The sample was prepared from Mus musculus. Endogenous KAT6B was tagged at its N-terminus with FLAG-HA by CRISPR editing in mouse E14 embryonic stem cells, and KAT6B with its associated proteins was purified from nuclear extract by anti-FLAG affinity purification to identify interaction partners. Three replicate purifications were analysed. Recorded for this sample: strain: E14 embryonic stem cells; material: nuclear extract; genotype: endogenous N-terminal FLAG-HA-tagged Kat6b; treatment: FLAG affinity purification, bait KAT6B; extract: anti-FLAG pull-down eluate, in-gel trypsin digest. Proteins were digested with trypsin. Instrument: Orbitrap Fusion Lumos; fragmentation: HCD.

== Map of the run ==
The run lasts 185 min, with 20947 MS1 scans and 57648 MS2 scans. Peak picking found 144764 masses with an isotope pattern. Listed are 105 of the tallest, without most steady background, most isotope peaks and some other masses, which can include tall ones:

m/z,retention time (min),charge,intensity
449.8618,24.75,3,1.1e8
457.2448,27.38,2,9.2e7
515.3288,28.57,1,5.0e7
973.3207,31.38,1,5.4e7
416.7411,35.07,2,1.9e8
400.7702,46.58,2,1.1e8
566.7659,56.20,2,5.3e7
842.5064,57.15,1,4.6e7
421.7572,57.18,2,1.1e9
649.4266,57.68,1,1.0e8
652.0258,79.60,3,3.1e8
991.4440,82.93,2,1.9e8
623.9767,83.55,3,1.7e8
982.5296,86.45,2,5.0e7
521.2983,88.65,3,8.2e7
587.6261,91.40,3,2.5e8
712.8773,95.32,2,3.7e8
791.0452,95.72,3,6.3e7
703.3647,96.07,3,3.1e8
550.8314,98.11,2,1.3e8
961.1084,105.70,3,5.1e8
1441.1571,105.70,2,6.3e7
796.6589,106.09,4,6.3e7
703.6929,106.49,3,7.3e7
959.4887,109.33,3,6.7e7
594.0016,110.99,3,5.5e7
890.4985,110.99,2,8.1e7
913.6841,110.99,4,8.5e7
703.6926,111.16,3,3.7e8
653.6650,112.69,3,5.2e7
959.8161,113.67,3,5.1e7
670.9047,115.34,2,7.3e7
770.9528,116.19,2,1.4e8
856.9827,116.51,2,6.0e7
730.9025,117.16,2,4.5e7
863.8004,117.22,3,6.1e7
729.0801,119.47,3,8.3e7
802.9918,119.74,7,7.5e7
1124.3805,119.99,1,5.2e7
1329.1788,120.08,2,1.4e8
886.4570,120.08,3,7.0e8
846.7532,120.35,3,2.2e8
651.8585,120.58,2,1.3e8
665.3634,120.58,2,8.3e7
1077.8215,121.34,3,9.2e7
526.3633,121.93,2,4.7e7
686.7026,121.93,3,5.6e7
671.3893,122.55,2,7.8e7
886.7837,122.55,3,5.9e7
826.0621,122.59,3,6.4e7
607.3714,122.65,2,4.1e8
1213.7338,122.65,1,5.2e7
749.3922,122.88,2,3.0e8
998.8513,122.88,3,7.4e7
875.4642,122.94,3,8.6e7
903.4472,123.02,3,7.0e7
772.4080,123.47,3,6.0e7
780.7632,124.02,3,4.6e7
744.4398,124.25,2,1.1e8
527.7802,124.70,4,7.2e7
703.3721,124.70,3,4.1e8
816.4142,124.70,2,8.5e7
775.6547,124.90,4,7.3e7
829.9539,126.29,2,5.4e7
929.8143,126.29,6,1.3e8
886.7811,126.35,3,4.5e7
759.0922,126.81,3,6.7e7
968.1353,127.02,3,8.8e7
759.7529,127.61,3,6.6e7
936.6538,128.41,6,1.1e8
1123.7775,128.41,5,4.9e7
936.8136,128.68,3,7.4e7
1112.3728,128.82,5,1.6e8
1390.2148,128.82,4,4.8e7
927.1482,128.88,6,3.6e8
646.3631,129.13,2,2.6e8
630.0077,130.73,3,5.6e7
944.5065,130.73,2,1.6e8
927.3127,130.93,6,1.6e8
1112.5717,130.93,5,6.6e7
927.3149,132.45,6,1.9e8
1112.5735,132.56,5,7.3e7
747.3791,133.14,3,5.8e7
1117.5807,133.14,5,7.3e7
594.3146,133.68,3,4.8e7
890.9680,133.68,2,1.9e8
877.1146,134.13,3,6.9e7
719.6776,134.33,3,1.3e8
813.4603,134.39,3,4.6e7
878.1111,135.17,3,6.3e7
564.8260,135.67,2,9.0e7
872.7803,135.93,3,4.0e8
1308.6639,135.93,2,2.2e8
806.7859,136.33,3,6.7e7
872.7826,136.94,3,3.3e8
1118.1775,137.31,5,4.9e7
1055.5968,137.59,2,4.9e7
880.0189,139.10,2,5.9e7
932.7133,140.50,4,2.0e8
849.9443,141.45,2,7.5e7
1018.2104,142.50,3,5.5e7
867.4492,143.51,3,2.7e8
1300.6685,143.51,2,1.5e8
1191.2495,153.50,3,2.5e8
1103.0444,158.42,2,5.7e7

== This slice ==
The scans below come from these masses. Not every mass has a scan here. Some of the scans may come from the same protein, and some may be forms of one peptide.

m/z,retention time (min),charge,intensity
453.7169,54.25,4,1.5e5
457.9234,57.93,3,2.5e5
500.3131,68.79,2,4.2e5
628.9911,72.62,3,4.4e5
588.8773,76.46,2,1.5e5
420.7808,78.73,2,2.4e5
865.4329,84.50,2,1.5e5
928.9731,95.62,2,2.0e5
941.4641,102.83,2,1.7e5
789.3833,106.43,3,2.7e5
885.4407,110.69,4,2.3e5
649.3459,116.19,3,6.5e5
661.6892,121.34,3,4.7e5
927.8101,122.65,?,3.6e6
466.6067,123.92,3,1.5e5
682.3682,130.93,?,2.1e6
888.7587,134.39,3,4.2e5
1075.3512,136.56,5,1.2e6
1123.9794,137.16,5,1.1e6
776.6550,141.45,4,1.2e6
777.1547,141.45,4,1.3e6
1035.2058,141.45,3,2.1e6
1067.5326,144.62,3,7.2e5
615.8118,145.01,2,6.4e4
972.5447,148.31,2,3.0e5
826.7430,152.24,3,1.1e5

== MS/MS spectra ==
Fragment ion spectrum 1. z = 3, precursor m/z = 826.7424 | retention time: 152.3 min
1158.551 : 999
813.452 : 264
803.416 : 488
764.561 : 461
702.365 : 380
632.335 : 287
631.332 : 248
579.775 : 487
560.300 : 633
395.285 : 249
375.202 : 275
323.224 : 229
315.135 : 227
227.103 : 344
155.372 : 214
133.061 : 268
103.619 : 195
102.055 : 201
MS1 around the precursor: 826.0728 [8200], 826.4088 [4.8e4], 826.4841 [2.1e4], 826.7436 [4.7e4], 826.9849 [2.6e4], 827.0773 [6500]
Fragment annotation: 1158.551 = y11 | 560.300 = y5 | 803.416 = y8 | 579.775 = y11^2+ | 702.365 = y7 | 227.103 = PE internal | 632.335 = y6 isotope | 375.202 = b3 | 631.332 = y6 | 102.055 = Imm-E
Candidates, best first:
- FNIIC(+57.02)DLLELSPEETAAGAWAR isolated at M+2, very likely, 90%
From: Separin (Espl1, P60330)

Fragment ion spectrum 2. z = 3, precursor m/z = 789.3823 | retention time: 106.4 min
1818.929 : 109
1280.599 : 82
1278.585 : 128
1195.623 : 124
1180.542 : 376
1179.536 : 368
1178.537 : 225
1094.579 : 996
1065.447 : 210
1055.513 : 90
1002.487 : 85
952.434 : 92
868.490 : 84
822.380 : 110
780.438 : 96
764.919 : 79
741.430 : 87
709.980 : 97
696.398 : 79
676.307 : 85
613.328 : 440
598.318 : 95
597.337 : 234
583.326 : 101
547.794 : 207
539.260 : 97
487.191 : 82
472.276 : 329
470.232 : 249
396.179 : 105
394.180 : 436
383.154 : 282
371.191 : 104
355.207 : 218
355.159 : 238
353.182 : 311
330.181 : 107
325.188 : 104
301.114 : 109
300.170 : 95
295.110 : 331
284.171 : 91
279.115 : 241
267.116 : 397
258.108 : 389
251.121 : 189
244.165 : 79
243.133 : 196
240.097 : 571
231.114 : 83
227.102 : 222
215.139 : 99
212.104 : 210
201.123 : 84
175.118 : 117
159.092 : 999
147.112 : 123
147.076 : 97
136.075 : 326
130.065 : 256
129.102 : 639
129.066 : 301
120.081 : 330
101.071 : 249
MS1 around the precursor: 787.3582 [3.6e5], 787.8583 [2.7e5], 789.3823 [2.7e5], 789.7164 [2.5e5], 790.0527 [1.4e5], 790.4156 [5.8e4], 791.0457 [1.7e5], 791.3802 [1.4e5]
Fragment annotation: 159.092 = Imm-W | 1094.579 = y10 | 129.102 = y1-H2O | 240.097 = b2-H2O | 258.108 = b2 | 353.182 = b3-H2O | 470.232 = y4 | 101.071 = Imm-Q | 355.207 = y3 | 547.794 = y10^2+ | 1195.623 = y11 | 147.112 = y1 | 301.114 = DQG internal | 371.191 = b3 | 583.326 = y5 | 539.260 = b4-H2O | 598.318 = y11^2+ | 284.171 = y2 | 868.490 = y8 | 487.191 = WDQG internal | 696.398 = y6
Candidates, best first:
- EQLWDQGWQTPETALIDAHK, near certain, 99%
From: Separin (Espl1, P60330)

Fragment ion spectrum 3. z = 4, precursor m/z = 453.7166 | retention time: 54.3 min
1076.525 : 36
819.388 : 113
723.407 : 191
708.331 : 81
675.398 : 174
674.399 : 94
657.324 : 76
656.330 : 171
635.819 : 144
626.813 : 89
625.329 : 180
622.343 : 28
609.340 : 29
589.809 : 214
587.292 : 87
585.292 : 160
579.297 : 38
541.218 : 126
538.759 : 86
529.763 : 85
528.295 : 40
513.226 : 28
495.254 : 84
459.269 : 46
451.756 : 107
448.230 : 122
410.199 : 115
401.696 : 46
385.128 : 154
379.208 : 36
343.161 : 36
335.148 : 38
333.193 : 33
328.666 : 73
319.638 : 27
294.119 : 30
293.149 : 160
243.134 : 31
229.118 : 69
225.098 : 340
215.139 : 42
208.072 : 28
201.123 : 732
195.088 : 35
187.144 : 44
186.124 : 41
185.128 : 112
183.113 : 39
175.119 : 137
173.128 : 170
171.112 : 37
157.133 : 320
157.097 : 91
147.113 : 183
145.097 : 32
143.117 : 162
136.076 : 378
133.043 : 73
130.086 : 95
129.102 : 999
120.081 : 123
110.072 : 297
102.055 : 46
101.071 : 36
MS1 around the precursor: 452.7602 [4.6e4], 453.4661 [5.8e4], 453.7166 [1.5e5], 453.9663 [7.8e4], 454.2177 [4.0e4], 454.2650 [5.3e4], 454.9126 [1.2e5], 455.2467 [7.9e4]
Fragment annotation: 129.102 = a2 | 136.076 = Imm-Y | 225.098 = SH internal | 110.072 = Imm-H | 656.330 = y5 | 143.117 = GL-CO internal | 293.149 = y4^2+ | 585.292 = y4 | 385.128 = SHC(+57.02) internal | 635.819 = y11^2+ | 175.119 = y1 | 541.218 = b5 | 448.230 = y3 | 410.199 = y6^2+ | 819.388 = y6 | 157.097 = b2 | 626.813 = y11-H2O^2+ | 587.292 = y10^2+ | 538.759 = y9^2+ | 529.763 = y9-H2O^2+ | 495.254 = y8^2+ | 133.043 = Imm-C(cam) | 328.666 = y5^2+ | 335.148 = y2 | 171.112 = GL internal | 1076.525 = y9 | 319.638 = b6^2+
Candidates, best first:
- GVSHC(+57.02)PPSGLYAHLC(+57.02)R isolated at M+1, near certain, 99%
From: Separin (Espl1, P60330)

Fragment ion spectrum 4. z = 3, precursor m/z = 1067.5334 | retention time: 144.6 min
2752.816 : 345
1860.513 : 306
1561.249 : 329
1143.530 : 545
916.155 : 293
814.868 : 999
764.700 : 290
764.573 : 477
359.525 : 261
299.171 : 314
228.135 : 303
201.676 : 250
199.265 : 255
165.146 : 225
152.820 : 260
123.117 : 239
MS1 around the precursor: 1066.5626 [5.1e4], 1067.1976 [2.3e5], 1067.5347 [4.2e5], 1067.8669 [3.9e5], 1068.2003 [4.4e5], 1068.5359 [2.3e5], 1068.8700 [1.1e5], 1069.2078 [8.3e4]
Fragment annotation: 814.868 = y14^2+ | 1143.530 = y10 | 299.171 = b3 | 228.135 = b2
Candidates, best first:
- LNALSFLVLLEDGSVPC(+57.02)EVPHFASPTAC(+57.02)R isolated at M+1, toss-up, 60%
From: Separin (Espl1, P60330), if the peptide is right

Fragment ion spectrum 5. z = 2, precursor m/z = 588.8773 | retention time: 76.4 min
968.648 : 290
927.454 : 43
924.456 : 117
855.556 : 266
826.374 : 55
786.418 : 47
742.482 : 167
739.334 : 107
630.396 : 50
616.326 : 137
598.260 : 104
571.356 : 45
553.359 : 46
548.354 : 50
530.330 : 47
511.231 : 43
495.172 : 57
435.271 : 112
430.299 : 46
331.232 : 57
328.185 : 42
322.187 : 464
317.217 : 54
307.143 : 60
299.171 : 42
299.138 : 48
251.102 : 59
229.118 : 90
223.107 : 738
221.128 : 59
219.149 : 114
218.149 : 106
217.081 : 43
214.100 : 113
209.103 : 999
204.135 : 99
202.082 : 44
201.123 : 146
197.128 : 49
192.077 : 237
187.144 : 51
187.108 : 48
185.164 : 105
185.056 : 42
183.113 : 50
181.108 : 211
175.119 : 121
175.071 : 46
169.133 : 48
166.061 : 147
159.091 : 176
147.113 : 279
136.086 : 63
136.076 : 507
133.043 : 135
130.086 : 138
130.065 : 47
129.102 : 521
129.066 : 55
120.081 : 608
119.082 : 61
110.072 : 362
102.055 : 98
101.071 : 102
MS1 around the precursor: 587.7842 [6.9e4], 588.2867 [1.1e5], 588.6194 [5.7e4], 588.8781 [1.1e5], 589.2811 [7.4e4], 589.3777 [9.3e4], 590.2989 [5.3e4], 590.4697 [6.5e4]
Fragment annotation: 209.103 = b2 | 129.102 = y1-H2O | 322.187 = b3 | 110.072 = Imm-H | 968.648 = y9 | 147.113 = y1 | 181.108 = a2 | 742.482 = y7 | 201.123 = y2-NH3 | 130.086 = y1-NH3 | 435.271 = b4 | 218.149 = y2 | 101.071 = Imm-Q | 331.232 = y3 | 548.354 = b5 | 530.330 = y5 | 553.359 = y10^2+ | 299.171 = VQA internal
Candidates, best first:
- AHLLLVQALAK, near certain, 99%
From: Separin (Espl1, P60330)

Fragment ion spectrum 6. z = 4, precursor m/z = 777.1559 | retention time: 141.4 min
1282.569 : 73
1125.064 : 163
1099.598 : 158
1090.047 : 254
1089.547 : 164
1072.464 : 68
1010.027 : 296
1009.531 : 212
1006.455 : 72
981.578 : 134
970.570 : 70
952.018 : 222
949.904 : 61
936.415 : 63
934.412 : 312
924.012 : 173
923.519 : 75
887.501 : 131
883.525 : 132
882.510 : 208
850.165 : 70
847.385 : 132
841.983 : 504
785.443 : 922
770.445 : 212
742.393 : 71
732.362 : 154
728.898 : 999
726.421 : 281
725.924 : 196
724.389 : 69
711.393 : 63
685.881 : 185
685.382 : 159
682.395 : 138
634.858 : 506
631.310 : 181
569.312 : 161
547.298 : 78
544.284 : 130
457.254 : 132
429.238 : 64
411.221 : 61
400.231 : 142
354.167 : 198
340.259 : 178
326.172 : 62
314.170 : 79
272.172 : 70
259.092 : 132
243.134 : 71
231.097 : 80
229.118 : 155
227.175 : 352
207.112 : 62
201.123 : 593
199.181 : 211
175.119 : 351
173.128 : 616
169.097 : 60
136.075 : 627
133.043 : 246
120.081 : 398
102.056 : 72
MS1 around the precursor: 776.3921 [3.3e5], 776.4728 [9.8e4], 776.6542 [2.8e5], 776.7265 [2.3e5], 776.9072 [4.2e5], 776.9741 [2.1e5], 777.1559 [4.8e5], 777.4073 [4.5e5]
Fragment annotation: 728.898 = y12^2+ | 785.443 = y13^2+ | 136.075 = Imm-Y | 173.128 = a2 | 201.123 = b2 | 634.858 = y10^2+ | 841.983 = y14^2+ | 227.175 = IL internal | 175.119 = y1 | 1010.027 = y17^2+ isotope | 1090.047 = y18^2+ isotope | 133.043 = Imm-C(cam) | 952.018 = y16^2+ | 1009.531 = y17^2+ | 199.181 = IL-CO internal | 685.881 = y11^2+ isotope | 1089.547 = y18^2+ | 1125.064 = y19^2+ | 685.382 = y11^2+ | 229.118 = LD internal | 457.254 = y11^3+ | 887.501 = y7 | 314.170 = LAE internal | 923.519 = y15^2+ | 102.056 = Imm-E | 243.134 = EL internal | 742.393 = b7 | 724.389 = b7-H2O | 429.238 = b4 | 411.221 = b4-H2O
Candidates, best first:
- SILDLAELAC(+57.02)DGYLLSTPQRPPLYLER isolated at M+2, near certain, 99%
From: Separin (Espl1, P60330)

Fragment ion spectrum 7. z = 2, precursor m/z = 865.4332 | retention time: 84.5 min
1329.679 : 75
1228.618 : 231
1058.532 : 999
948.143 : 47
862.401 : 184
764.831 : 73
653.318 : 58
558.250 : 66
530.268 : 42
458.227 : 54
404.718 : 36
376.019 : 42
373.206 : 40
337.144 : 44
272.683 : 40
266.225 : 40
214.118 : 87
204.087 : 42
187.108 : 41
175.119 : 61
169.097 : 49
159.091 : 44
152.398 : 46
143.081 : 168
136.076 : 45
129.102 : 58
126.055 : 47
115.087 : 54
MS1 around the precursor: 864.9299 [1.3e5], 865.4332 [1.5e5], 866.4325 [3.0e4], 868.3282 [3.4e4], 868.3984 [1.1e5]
Fragment annotation: 1058.532 = y9 | 1228.618 = y11 | 862.401 = y7 | 143.081 = b2 | 214.118 = b3 | 1329.679 = y12 | 558.250 = b7 | 175.119 = y1 | 653.318 = b8-H2O | 115.087 = a2
Candidates, best first:
- AAAADTGLPVGEC(+57.02)EVLR isolated at M+1, near certain, 99%
From: Separin (Espl1, P60330)

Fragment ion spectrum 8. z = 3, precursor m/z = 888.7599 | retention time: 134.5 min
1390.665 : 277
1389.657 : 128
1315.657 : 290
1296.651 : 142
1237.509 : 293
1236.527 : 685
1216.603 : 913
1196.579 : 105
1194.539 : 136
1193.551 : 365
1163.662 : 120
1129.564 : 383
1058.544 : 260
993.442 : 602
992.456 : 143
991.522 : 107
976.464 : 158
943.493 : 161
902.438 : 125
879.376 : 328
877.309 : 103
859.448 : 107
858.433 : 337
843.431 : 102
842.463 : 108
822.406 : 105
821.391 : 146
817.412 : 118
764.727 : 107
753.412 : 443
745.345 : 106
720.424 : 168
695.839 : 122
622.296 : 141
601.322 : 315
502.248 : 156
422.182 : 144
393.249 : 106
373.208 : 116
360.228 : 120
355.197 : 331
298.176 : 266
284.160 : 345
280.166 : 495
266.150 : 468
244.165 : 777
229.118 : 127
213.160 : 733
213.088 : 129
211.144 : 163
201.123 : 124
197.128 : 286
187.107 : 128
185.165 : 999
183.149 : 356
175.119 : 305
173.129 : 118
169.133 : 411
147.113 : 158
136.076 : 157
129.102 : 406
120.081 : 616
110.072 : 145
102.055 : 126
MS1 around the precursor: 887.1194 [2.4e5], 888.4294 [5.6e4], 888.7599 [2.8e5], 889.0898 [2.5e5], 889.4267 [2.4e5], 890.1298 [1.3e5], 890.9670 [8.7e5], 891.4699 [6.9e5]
Fragment annotation: 185.165 = a2 | 1216.603 = y11 | 244.165 = y2 | 213.160 = b2 | 1236.527 = b11 | 120.081 = Imm-F | 129.102 = y1-H2O | 1129.564 = y10 | 355.197 = y3-H2O | 879.376 = b8 | 601.322 = y5 | 1315.657 = y12 | 1058.544 = y9 | 147.113 = y1 | 502.248 = y4 | 992.456 = b9 | 187.107 = y3^2+ | 229.118 = DL internal | 102.055 = Imm-E | 201.123 = DL-CO internal | 360.228 = b3 | 373.208 = y3 | 842.463 = y7
Candidates, best first:
- VIFSDDSDLEDLVSADTQLVEEPK, near certain, 99%
From: Separin (Espl1, P60330)

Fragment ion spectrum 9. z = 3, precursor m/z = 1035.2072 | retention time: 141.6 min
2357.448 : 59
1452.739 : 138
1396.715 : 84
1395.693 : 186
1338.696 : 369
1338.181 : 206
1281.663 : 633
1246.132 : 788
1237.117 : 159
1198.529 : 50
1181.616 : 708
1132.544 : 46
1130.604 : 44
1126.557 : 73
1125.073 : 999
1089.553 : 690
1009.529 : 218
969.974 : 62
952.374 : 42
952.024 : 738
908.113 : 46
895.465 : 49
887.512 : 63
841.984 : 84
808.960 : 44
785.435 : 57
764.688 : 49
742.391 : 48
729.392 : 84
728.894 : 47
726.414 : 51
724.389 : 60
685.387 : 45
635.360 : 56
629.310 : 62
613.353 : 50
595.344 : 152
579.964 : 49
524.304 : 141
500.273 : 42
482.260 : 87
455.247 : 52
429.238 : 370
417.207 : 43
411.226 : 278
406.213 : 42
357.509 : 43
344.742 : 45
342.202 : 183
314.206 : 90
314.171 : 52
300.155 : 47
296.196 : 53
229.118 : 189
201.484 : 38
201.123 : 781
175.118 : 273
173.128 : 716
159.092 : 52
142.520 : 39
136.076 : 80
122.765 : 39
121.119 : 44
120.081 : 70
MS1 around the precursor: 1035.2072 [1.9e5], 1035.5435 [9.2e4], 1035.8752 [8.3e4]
Fragment annotation: 1125.073 = y19^2+ | 1246.132 = y21^2+ | 201.123 = b2 | 952.024 = y16^2+ | 173.128 = a2 | 1181.616 = y20^2+ | 1089.553 = y18^2+ | 1281.663 = y22^2+ | 429.238 = b4 | 411.226 = b4-H2O | 175.118 = y1 | 1009.529 = y17^2+ | 1338.181 = y23^2+ | 229.118 = LD internal | 1395.693 = y24^2+ | 342.202 = ILD internal | 1237.117 = y21-H2O^2+ | 595.344 = b6-H2O | 524.304 = b5-H2O | 314.206 = b3 | 841.984 = y14^2+ | 136.076 = Imm-Y | 887.512 = y7 | 724.389 = b7-H2O | 785.435 = y13^2+ | 296.196 = b3-H2O | 314.171 = LAE internal | 613.353 = b6 | 742.391 = b7 | 300.155 = DLA internal | 728.894 = y12^2+ | 685.387 = y11^2+
Candidates, best first:
- SILDLAELAC(+57.02)DGYLLSTPQRPPLYLER, near certain, 99%
From: Separin (Espl1, P60330)

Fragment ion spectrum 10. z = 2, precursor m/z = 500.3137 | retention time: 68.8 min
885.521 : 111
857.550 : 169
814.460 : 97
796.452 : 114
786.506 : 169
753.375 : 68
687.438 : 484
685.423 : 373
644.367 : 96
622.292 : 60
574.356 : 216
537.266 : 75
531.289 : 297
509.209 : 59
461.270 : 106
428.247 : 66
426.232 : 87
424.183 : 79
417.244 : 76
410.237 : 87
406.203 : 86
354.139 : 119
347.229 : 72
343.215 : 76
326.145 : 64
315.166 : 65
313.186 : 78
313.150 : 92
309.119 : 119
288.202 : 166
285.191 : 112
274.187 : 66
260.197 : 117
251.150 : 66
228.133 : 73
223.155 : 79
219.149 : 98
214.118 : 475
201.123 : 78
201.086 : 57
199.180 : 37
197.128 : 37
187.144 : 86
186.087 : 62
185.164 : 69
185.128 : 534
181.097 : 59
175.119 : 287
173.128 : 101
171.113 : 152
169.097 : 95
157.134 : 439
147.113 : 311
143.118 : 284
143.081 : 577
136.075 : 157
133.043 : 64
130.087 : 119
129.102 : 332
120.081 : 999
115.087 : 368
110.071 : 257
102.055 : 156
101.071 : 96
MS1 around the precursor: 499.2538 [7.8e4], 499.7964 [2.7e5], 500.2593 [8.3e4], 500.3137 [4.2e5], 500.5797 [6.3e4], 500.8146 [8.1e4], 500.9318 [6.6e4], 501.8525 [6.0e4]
Fragment annotation: 143.081 = b2 | 687.438 = y6 | 214.118 = b3 | 115.087 = a2 | 129.102 = y1-H2O | 147.113 = y1 | 574.356 = y5 | 857.550 = y8 | 786.506 = y7 | 130.087 = y1-NH3 | 260.197 = y2 | 285.191 = a4 | 461.270 = y4 | 313.186 = b4 | 347.229 = y3 | 428.247 = LINS internal | 315.166 = INS internal
Candidates, best first:
- AAAVLINSIK, near certain, 99%
From: a variant or close relative of Separin (Espl1, P60330)

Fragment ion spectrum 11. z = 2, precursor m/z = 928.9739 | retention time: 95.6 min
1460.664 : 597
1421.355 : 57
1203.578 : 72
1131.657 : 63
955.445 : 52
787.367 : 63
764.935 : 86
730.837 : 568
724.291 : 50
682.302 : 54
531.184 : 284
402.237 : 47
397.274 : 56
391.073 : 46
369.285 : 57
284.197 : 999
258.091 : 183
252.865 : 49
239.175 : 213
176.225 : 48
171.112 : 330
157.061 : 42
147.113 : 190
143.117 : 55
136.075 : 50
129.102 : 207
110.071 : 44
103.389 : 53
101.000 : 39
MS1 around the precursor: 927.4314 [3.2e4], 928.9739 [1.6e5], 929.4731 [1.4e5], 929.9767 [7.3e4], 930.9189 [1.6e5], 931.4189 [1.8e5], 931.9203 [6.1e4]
Fragment annotation: 284.197 = b3 | 1460.664 = y14 | 730.837 = y14^2+ | 171.112 = b2 | 531.184 = PC(+57.02)SAD internal | 129.102 = y1-H2O | 147.113 = y1 | 258.091 = PC(+57.02) internal | 1203.578 = y12 | 787.367 = y15^2+ | 369.285 = a4 | 397.274 = b4 | 143.117 = a2 | 682.302 = y13^2+
Candidates, best first:
- GLLLPC(+57.02)SADPSLAQEASK, very likely, 90%
From: Separin (Espl1, P60330)

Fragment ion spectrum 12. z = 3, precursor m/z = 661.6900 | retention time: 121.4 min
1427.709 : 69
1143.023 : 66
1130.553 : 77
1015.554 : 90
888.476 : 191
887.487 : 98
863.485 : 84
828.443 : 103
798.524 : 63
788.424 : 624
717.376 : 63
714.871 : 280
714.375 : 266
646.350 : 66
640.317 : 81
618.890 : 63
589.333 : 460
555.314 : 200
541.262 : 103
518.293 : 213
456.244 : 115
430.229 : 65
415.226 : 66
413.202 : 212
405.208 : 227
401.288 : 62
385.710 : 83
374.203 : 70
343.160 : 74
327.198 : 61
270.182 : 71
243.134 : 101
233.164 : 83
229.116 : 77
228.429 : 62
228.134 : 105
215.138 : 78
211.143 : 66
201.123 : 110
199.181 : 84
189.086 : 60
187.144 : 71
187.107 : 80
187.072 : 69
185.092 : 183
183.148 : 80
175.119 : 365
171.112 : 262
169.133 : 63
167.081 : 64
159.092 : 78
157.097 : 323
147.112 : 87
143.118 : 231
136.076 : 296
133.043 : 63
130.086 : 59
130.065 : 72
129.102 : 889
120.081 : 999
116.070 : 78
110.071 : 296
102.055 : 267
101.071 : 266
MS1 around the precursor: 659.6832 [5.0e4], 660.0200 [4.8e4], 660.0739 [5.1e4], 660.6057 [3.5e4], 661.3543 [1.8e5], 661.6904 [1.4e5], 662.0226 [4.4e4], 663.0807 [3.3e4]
Fragment annotation: 129.102 = a2 | 788.424 = y7 | 589.333 = y5 | 175.119 = y1 | 157.097 = b2 | 714.871 = y13^2+ isotope | 102.055 = Imm-E | 101.071 = Imm-Q | 714.375 = y13^2+ | 171.112 = IG internal | 143.118 = IG-CO internal | 405.208 = y3 | 518.293 = y4 | 413.202 = EVPS internal | 555.314 = b6 | 185.092 = PS internal | 456.244 = b5 | 201.123 = SL internal | 228.134 = QV internal | 828.443 = y15^2+ | 541.262 = PSLDQ internal | 887.487 = y8 | 1015.554 = y9 | 385.710 = y7-H2O^2+ | 215.138 = LT internal | 229.116 = EV internal | 343.160 = DQV internal | 187.144 = LT-CO internal | 270.182 = b3 | 187.072 = GE internal | 167.081 = PS-H2O internal | 327.198 = b4
Candidates, best first:
- GVIGEVPSLDQVQAALTER isolated at M+1, near certain, 99%
From: Separin (Espl1, P60330)

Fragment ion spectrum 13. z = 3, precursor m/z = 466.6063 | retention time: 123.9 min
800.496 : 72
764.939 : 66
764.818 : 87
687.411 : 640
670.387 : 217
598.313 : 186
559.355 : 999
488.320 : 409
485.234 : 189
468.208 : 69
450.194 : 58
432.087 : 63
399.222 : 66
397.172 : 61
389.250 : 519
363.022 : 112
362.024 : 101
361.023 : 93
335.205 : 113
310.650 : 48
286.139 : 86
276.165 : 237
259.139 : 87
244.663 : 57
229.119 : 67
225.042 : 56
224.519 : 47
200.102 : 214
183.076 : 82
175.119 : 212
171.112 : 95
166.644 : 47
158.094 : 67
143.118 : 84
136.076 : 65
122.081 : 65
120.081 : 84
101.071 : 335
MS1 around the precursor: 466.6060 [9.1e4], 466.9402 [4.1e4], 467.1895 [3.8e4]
Fragment annotation: 559.355 = y5 | 687.411 = y6 | 389.250 = y3 | 488.320 = y4 | 101.071 = Imm-Q | 276.165 = y2 | 670.387 = y6-NH3 | 200.102 = b2 | 175.119 = y1 | 485.234 = b5 | 598.313 = b6 | 335.205 = y6-H2O^2+ | 171.112 = GL internal | 259.139 = y2-NH3 | 286.139 = GLD internal | 143.118 = GL-CO internal | 183.076 = b2-NH3 | 800.496 = y7 | 468.208 = b5-NH3 | 158.094 = y1-NH3 | 229.119 = LD internal | 399.222 = GLDL internal | 244.663 = y4^2+
Candidates, best first:
- AQGLDLLQAVLTR, near certain, 99%
From: Separin (Espl1, P60330)

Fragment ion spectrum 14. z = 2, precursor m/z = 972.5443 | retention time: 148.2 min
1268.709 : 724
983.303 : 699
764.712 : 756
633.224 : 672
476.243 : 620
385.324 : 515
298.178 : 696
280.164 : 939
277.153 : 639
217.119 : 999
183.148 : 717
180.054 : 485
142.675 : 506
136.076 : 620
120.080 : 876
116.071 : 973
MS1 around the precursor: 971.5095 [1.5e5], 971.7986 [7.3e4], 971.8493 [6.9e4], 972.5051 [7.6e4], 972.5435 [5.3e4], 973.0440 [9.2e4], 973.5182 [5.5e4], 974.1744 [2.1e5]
Fragment annotation: 217.119 = y2 | 116.071 = y1 | 280.164 = PIS-H2O internal | 1268.709 = b13-H2O | 298.178 = PIS internal | 277.153 = b2 | 136.076 = Imm-Y
Candidates, best first:
- YLIGAAPVAYGLPISLQTP, toss-up, 60%
From: Separin (Espl1, P60330), if the peptide is right

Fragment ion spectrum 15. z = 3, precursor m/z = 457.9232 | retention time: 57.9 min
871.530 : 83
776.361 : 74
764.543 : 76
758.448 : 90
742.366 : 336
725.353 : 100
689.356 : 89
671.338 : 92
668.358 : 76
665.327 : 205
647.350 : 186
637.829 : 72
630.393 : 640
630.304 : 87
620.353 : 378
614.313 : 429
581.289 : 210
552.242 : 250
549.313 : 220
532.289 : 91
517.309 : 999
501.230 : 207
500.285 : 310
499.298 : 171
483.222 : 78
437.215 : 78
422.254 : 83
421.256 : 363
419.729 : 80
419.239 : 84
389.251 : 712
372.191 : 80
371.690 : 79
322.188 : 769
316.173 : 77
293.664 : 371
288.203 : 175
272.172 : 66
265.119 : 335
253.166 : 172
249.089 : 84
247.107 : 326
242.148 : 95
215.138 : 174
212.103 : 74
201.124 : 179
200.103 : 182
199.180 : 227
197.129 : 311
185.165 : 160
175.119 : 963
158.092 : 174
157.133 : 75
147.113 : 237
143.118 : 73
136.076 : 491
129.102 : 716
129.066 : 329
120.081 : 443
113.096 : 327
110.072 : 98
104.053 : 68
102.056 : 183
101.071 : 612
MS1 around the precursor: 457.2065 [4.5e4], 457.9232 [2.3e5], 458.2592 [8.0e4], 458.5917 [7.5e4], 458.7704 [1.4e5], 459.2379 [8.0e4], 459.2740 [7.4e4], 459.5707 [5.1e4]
Fragment annotation: 517.309 = y4 | 175.119 = y1 | 389.251 = y3 | 630.393 = y5 | 101.071 = a2 | 614.313 = b6 | 742.366 = b7 | 129.066 = b2 | 197.129 = TL-H2O internal | 500.285 = y4-NH3 | 501.230 = b5 | 102.056 = Imm-E | 288.203 = y2 | 158.092 = y1-NH3 | 215.138 = TL internal | 499.298 = y4-H2O | 725.353 = b7-NH3 | 242.148 = LQ internal | 758.448 = y6 | 871.530 = y7 | 372.191 = b4 | 371.690 = b7^2+ | 483.222 = b5-H2O
Candidates, best first:
- AGDKELQLQTLR, near certain, 99%
From: Separin (Espl1, P60330)

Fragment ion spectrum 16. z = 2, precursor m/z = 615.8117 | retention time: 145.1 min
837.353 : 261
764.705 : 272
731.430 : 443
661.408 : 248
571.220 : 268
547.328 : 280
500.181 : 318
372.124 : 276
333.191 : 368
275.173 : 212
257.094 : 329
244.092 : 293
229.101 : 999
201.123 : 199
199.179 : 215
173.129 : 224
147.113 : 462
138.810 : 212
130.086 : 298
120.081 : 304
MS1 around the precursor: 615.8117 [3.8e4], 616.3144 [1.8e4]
Fragment annotation: 229.101 = a2 | 147.113 = y1 | 333.191 = y2 | 257.094 = b2 | 500.181 = b4 | 130.086 = y1-NH3 | 244.092 = DQ internal | 547.328 = y4 | 372.124 = b3 | 571.220 = b5
Candidates, best first:
- C(+39.99)LDQALTLWK, likely, 75%
From: Separin (Espl1, P60330), if the peptide is right

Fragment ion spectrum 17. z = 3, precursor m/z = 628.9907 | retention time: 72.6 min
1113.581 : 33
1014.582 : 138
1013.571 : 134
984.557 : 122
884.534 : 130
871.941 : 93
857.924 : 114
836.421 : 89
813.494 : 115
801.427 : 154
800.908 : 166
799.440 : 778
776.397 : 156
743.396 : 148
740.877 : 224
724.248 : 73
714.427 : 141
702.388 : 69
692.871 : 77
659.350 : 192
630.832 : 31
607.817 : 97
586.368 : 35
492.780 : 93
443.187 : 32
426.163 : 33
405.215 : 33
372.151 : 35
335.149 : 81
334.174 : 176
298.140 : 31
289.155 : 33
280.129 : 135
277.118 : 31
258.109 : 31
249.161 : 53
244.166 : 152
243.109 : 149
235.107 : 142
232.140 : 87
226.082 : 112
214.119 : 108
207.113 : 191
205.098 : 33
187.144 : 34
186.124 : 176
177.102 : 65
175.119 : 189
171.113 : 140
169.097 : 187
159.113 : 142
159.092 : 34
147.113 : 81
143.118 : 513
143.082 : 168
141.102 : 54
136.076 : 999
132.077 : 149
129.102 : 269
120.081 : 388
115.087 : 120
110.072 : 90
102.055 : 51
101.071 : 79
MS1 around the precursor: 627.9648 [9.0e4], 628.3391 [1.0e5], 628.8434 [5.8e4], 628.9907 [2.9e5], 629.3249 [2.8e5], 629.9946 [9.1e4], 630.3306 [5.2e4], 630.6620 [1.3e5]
Fragment annotation: 175.119 = y1 | 186.124 = a3 | 143.082 = b2 | 800.908 = y14^2+ | 743.396 = y13^2+ | 115.087 = a2 | 214.119 = b3 | 607.817 = y10^2+ | 871.941 = y16^2+ | 836.421 = y15^2+ | 692.871 = y12^2+ | 102.055 = Imm-E
Candidates, best first:
- AAAADTGLPVGEC(+57.02)EVLRR, very likely, 90%
From: Separin (Espl1, P60330)
Further peaks fit a co-eluting peptide: NQEAVQQLLGR [z=2] - 232.140 = y2 | 243.109 = b2 | 372.151 = b3 | 443.187 = b4 | 586.368 = y5 | 714.427 = y6 | 813.494 = y7 | 884.534 = y8 | 1013.571 = y9

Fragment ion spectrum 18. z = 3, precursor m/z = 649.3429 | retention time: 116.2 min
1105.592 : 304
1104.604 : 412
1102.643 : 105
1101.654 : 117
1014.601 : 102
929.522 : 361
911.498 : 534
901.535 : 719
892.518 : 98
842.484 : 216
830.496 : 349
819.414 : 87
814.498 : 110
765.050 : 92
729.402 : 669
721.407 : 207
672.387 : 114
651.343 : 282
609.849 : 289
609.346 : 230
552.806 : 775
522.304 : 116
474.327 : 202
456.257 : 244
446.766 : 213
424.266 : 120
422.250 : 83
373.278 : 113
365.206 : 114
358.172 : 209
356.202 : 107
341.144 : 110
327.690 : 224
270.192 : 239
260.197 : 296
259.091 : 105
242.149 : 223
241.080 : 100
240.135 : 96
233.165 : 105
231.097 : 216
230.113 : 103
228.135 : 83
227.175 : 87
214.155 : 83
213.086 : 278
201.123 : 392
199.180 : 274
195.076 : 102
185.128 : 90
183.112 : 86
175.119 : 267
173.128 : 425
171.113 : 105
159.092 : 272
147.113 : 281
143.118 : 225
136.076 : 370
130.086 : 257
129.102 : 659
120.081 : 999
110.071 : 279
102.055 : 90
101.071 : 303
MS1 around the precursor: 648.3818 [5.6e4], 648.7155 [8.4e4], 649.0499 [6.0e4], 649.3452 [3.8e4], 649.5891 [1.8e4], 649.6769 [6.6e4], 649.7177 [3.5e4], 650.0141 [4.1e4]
Fragment annotation: 120.081 = Imm-F | 552.806 = y9^2+ | 1104.604 = y9 | 101.071 = Imm-Q | 609.849 = y10^2+ isotope | 651.343 = y5 | 175.119 = y1 | 609.346 = y10^2+ | 231.097 = a2 | 446.766 = y7^2+ | 358.172 = TQQ internal | 721.407 = y12-NH3^2+ | 522.304 = y4 | 259.091 = b2 | 241.080 = b2-H2O | 892.518 = y7 | 102.055 = a1
Candidates, best first:
- EETQQLLPDLKEFLSR, very likely, 90%
From: Separin (Espl1, P60330)

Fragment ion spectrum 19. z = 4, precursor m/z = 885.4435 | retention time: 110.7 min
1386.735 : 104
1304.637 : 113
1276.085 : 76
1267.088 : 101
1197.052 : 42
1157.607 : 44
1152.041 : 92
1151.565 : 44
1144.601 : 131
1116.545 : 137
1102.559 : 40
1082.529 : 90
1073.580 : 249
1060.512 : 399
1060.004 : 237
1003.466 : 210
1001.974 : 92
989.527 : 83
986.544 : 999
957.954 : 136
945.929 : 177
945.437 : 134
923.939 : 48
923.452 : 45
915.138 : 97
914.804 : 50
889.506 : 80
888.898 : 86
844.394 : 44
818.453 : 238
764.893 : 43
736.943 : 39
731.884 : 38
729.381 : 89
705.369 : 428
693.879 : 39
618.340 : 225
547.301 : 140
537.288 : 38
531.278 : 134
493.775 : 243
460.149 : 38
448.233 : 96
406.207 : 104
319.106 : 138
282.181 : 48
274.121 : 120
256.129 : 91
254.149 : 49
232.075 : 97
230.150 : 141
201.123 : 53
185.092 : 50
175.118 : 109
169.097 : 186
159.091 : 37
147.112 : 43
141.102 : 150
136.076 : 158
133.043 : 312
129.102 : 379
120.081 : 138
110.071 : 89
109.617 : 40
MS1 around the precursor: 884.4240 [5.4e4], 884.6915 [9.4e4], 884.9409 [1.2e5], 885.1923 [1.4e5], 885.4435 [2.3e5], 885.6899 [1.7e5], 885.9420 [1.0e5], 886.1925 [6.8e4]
Fragment annotation: 986.544 = y9 | 705.369 = y6 | 1060.512 = b19^2+ isotope | 133.043 = Imm-C(cam) | 1073.580 = y10 | 493.775 = y9^2+ | 818.453 = y7 | 1060.004 = b19^2+ | 618.340 = y5 | 1003.466 = b18^2+ | 169.097 = PA internal | 141.102 = PA-CO internal | 230.150 = b2 | 547.301 = y4 | 120.081 = Imm-F | 319.106 = C(+57.02)AS internal | 1116.545 = b20^2+ | 1144.601 = y11 | 274.121 = C(+57.02)L internal | 1304.637 = y12 | 175.118 = y1 | 406.207 = PPPN internal | 1386.735 = b13 | 1267.088 = b23-NH3^2+ | 232.075 = C(+57.02)A internal | 448.233 = y3 | 256.129 = ASP internal | 110.071 = Imm-H | 201.123 = LS internal | 185.092 = PS internal | 282.181 = PAL internal | 923.452 = b17^2+ | 693.879 = b13^2+ | 537.288 = y10^2+ | 460.149 = PSC(+57.02)D internal
Candidates, best first:
- TKPPPNPGFLSHLPSC(+57.02)DC(+57.02)LLC(+57.02)ASPALSAVC(+57.02)LR isolated at M+3, near certain, 99%
From: Separin (Espl1, P60330)

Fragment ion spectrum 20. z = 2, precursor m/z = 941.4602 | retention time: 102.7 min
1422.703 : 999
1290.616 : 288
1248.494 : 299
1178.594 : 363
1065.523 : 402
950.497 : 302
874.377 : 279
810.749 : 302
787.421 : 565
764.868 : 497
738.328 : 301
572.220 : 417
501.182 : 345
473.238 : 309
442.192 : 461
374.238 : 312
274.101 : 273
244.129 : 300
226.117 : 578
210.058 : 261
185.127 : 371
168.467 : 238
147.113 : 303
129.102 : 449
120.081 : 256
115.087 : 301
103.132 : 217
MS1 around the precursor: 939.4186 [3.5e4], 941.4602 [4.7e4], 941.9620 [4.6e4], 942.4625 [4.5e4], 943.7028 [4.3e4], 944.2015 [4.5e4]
Fragment annotation: 1422.703 = y12 | 226.117 = b3-H2O | 787.421 = y7 | 442.192 = b5-H2O | 129.102 = y1-H2O | 1065.523 = y9 | 1178.594 = y10 | 374.238 = y3 | 473.238 = PFLD internal | 147.113 = y1 | 950.497 = y8 | 115.087 = a2 | 244.129 = b3 | 120.081 = Imm-F
Candidates, best first:
- AATESPFLDYGENLVQK, near certain, 99%
From: Separin (Espl1, P60330)

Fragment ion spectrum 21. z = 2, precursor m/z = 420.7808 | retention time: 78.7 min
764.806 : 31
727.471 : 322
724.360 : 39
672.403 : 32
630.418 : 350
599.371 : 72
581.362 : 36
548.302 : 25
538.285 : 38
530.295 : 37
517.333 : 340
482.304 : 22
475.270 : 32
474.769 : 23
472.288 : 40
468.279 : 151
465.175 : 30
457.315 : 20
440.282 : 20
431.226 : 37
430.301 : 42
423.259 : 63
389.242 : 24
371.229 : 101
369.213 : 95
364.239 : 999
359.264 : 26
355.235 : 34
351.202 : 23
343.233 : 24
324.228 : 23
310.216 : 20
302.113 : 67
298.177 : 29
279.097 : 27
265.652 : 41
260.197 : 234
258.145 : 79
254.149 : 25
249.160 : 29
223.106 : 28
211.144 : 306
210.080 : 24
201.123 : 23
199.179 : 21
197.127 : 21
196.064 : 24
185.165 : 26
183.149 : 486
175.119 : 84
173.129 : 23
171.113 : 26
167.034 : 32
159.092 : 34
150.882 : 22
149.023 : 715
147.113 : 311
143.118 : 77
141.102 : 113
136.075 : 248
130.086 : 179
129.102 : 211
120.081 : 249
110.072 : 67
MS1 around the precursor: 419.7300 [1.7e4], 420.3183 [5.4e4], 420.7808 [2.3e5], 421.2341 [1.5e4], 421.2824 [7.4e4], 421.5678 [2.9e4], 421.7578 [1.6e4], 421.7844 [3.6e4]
Fragment annotation: 364.239 = y7^2+ | 183.149 = a2 | 630.418 = y6 | 517.333 = y5 | 727.471 = y7 | 147.113 = y1 | 211.144 = b2 | 260.197 = y2 | 129.102 = y1-H2O | 130.086 = y1-NH3 | 468.279 = PLSAV internal | 371.229 = LSAV internal | 369.213 = PLSA internal | 258.145 = SAV internal | 143.118 = AV-CO internal | 430.301 = y4 | 581.362 = b6 | 355.235 = y7-H2O^2+ | 298.177 = PLS internal | 171.113 = AV internal | 359.264 = y3 | 324.228 = b3 | 173.129 = LS-CO internal | 201.123 = LS internal
Candidates, best first:
- LPLSAVLK, near certain, 99%
From: Separin (Espl1, P60330)

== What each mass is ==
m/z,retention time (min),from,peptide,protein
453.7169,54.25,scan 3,GVSHC(+57.02)PPSGLYAHLC(+57.02)R isolated at M+1,Espl1
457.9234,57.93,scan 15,AGDKELQLQTLR,Espl1
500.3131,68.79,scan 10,AAAVLINSIK,a variant or close relative of Espl1
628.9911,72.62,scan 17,AAAADTGLPVGEC(+57.02)EVLRR,Espl1
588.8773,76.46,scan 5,AHLLLVQALAK,Espl1
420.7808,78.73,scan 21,LPLSAVLK,Espl1
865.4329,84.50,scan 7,AAAADTGLPVGEC(+57.02)EVLR isolated at M+1,Espl1
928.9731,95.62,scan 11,GLLLPC(+57.02)SADPSLAQEASK,Espl1
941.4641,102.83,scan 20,AATESPFLDYGENLVQK,Espl1
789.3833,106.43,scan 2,EQLWDQGWQTPETALIDAHK,Espl1
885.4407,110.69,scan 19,TKPPPNPGFLSHLPSC(+57.02)DC(+57.02)LLC(+57.02)ASPALSAVC(+57.02)LR isolated at M+3,Espl1
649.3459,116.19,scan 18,EETQQLLPDLKEFLSR,Espl1
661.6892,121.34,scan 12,GVIGEVPSLDQVQAALTER isolated at M+1,Espl1
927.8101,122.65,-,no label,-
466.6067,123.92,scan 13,AQGLDLLQAVLTR,Espl1
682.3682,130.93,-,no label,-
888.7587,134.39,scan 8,VIFSDDSDLEDLVSADTQLVEEPK,Espl1
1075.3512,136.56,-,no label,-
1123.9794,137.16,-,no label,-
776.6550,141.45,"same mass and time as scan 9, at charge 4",SILDLAELAC(+57.02)DGYLLSTPQRPPLYLER,Espl1
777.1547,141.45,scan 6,SILDLAELAC(+57.02)DGYLLSTPQRPPLYLER isolated at M+2,Espl1
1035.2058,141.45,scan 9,SILDLAELAC(+57.02)DGYLLSTPQRPPLYLER,Espl1
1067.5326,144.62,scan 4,LNALSFLVLLEDGSVPC(+57.02)EVPHFASPTAC(+57.02)R isolated at M+1 (uncertain),"Espl1, if the peptide is right"
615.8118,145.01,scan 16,C(+39.99)LDQALTLWK (uncertain),"Espl1, if the peptide is right"
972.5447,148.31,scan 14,YLIGAAPVAYGLPISLQTP (uncertain),"Espl1, if the peptide is right"
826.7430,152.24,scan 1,FNIIC(+57.02)DLLELSPEETAAGAWAR isolated at M+2,Espl1

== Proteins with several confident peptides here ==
- Scans 1, 2, 3, 5, 6, 7, 8, 9, 10, 11, 12, 13, 15, 17, 18, 19, 20 and 21: 17 peptides of Separin (Espl1, P60330) or of its close relatives. Scans 4, 14 and 16 may belong here too.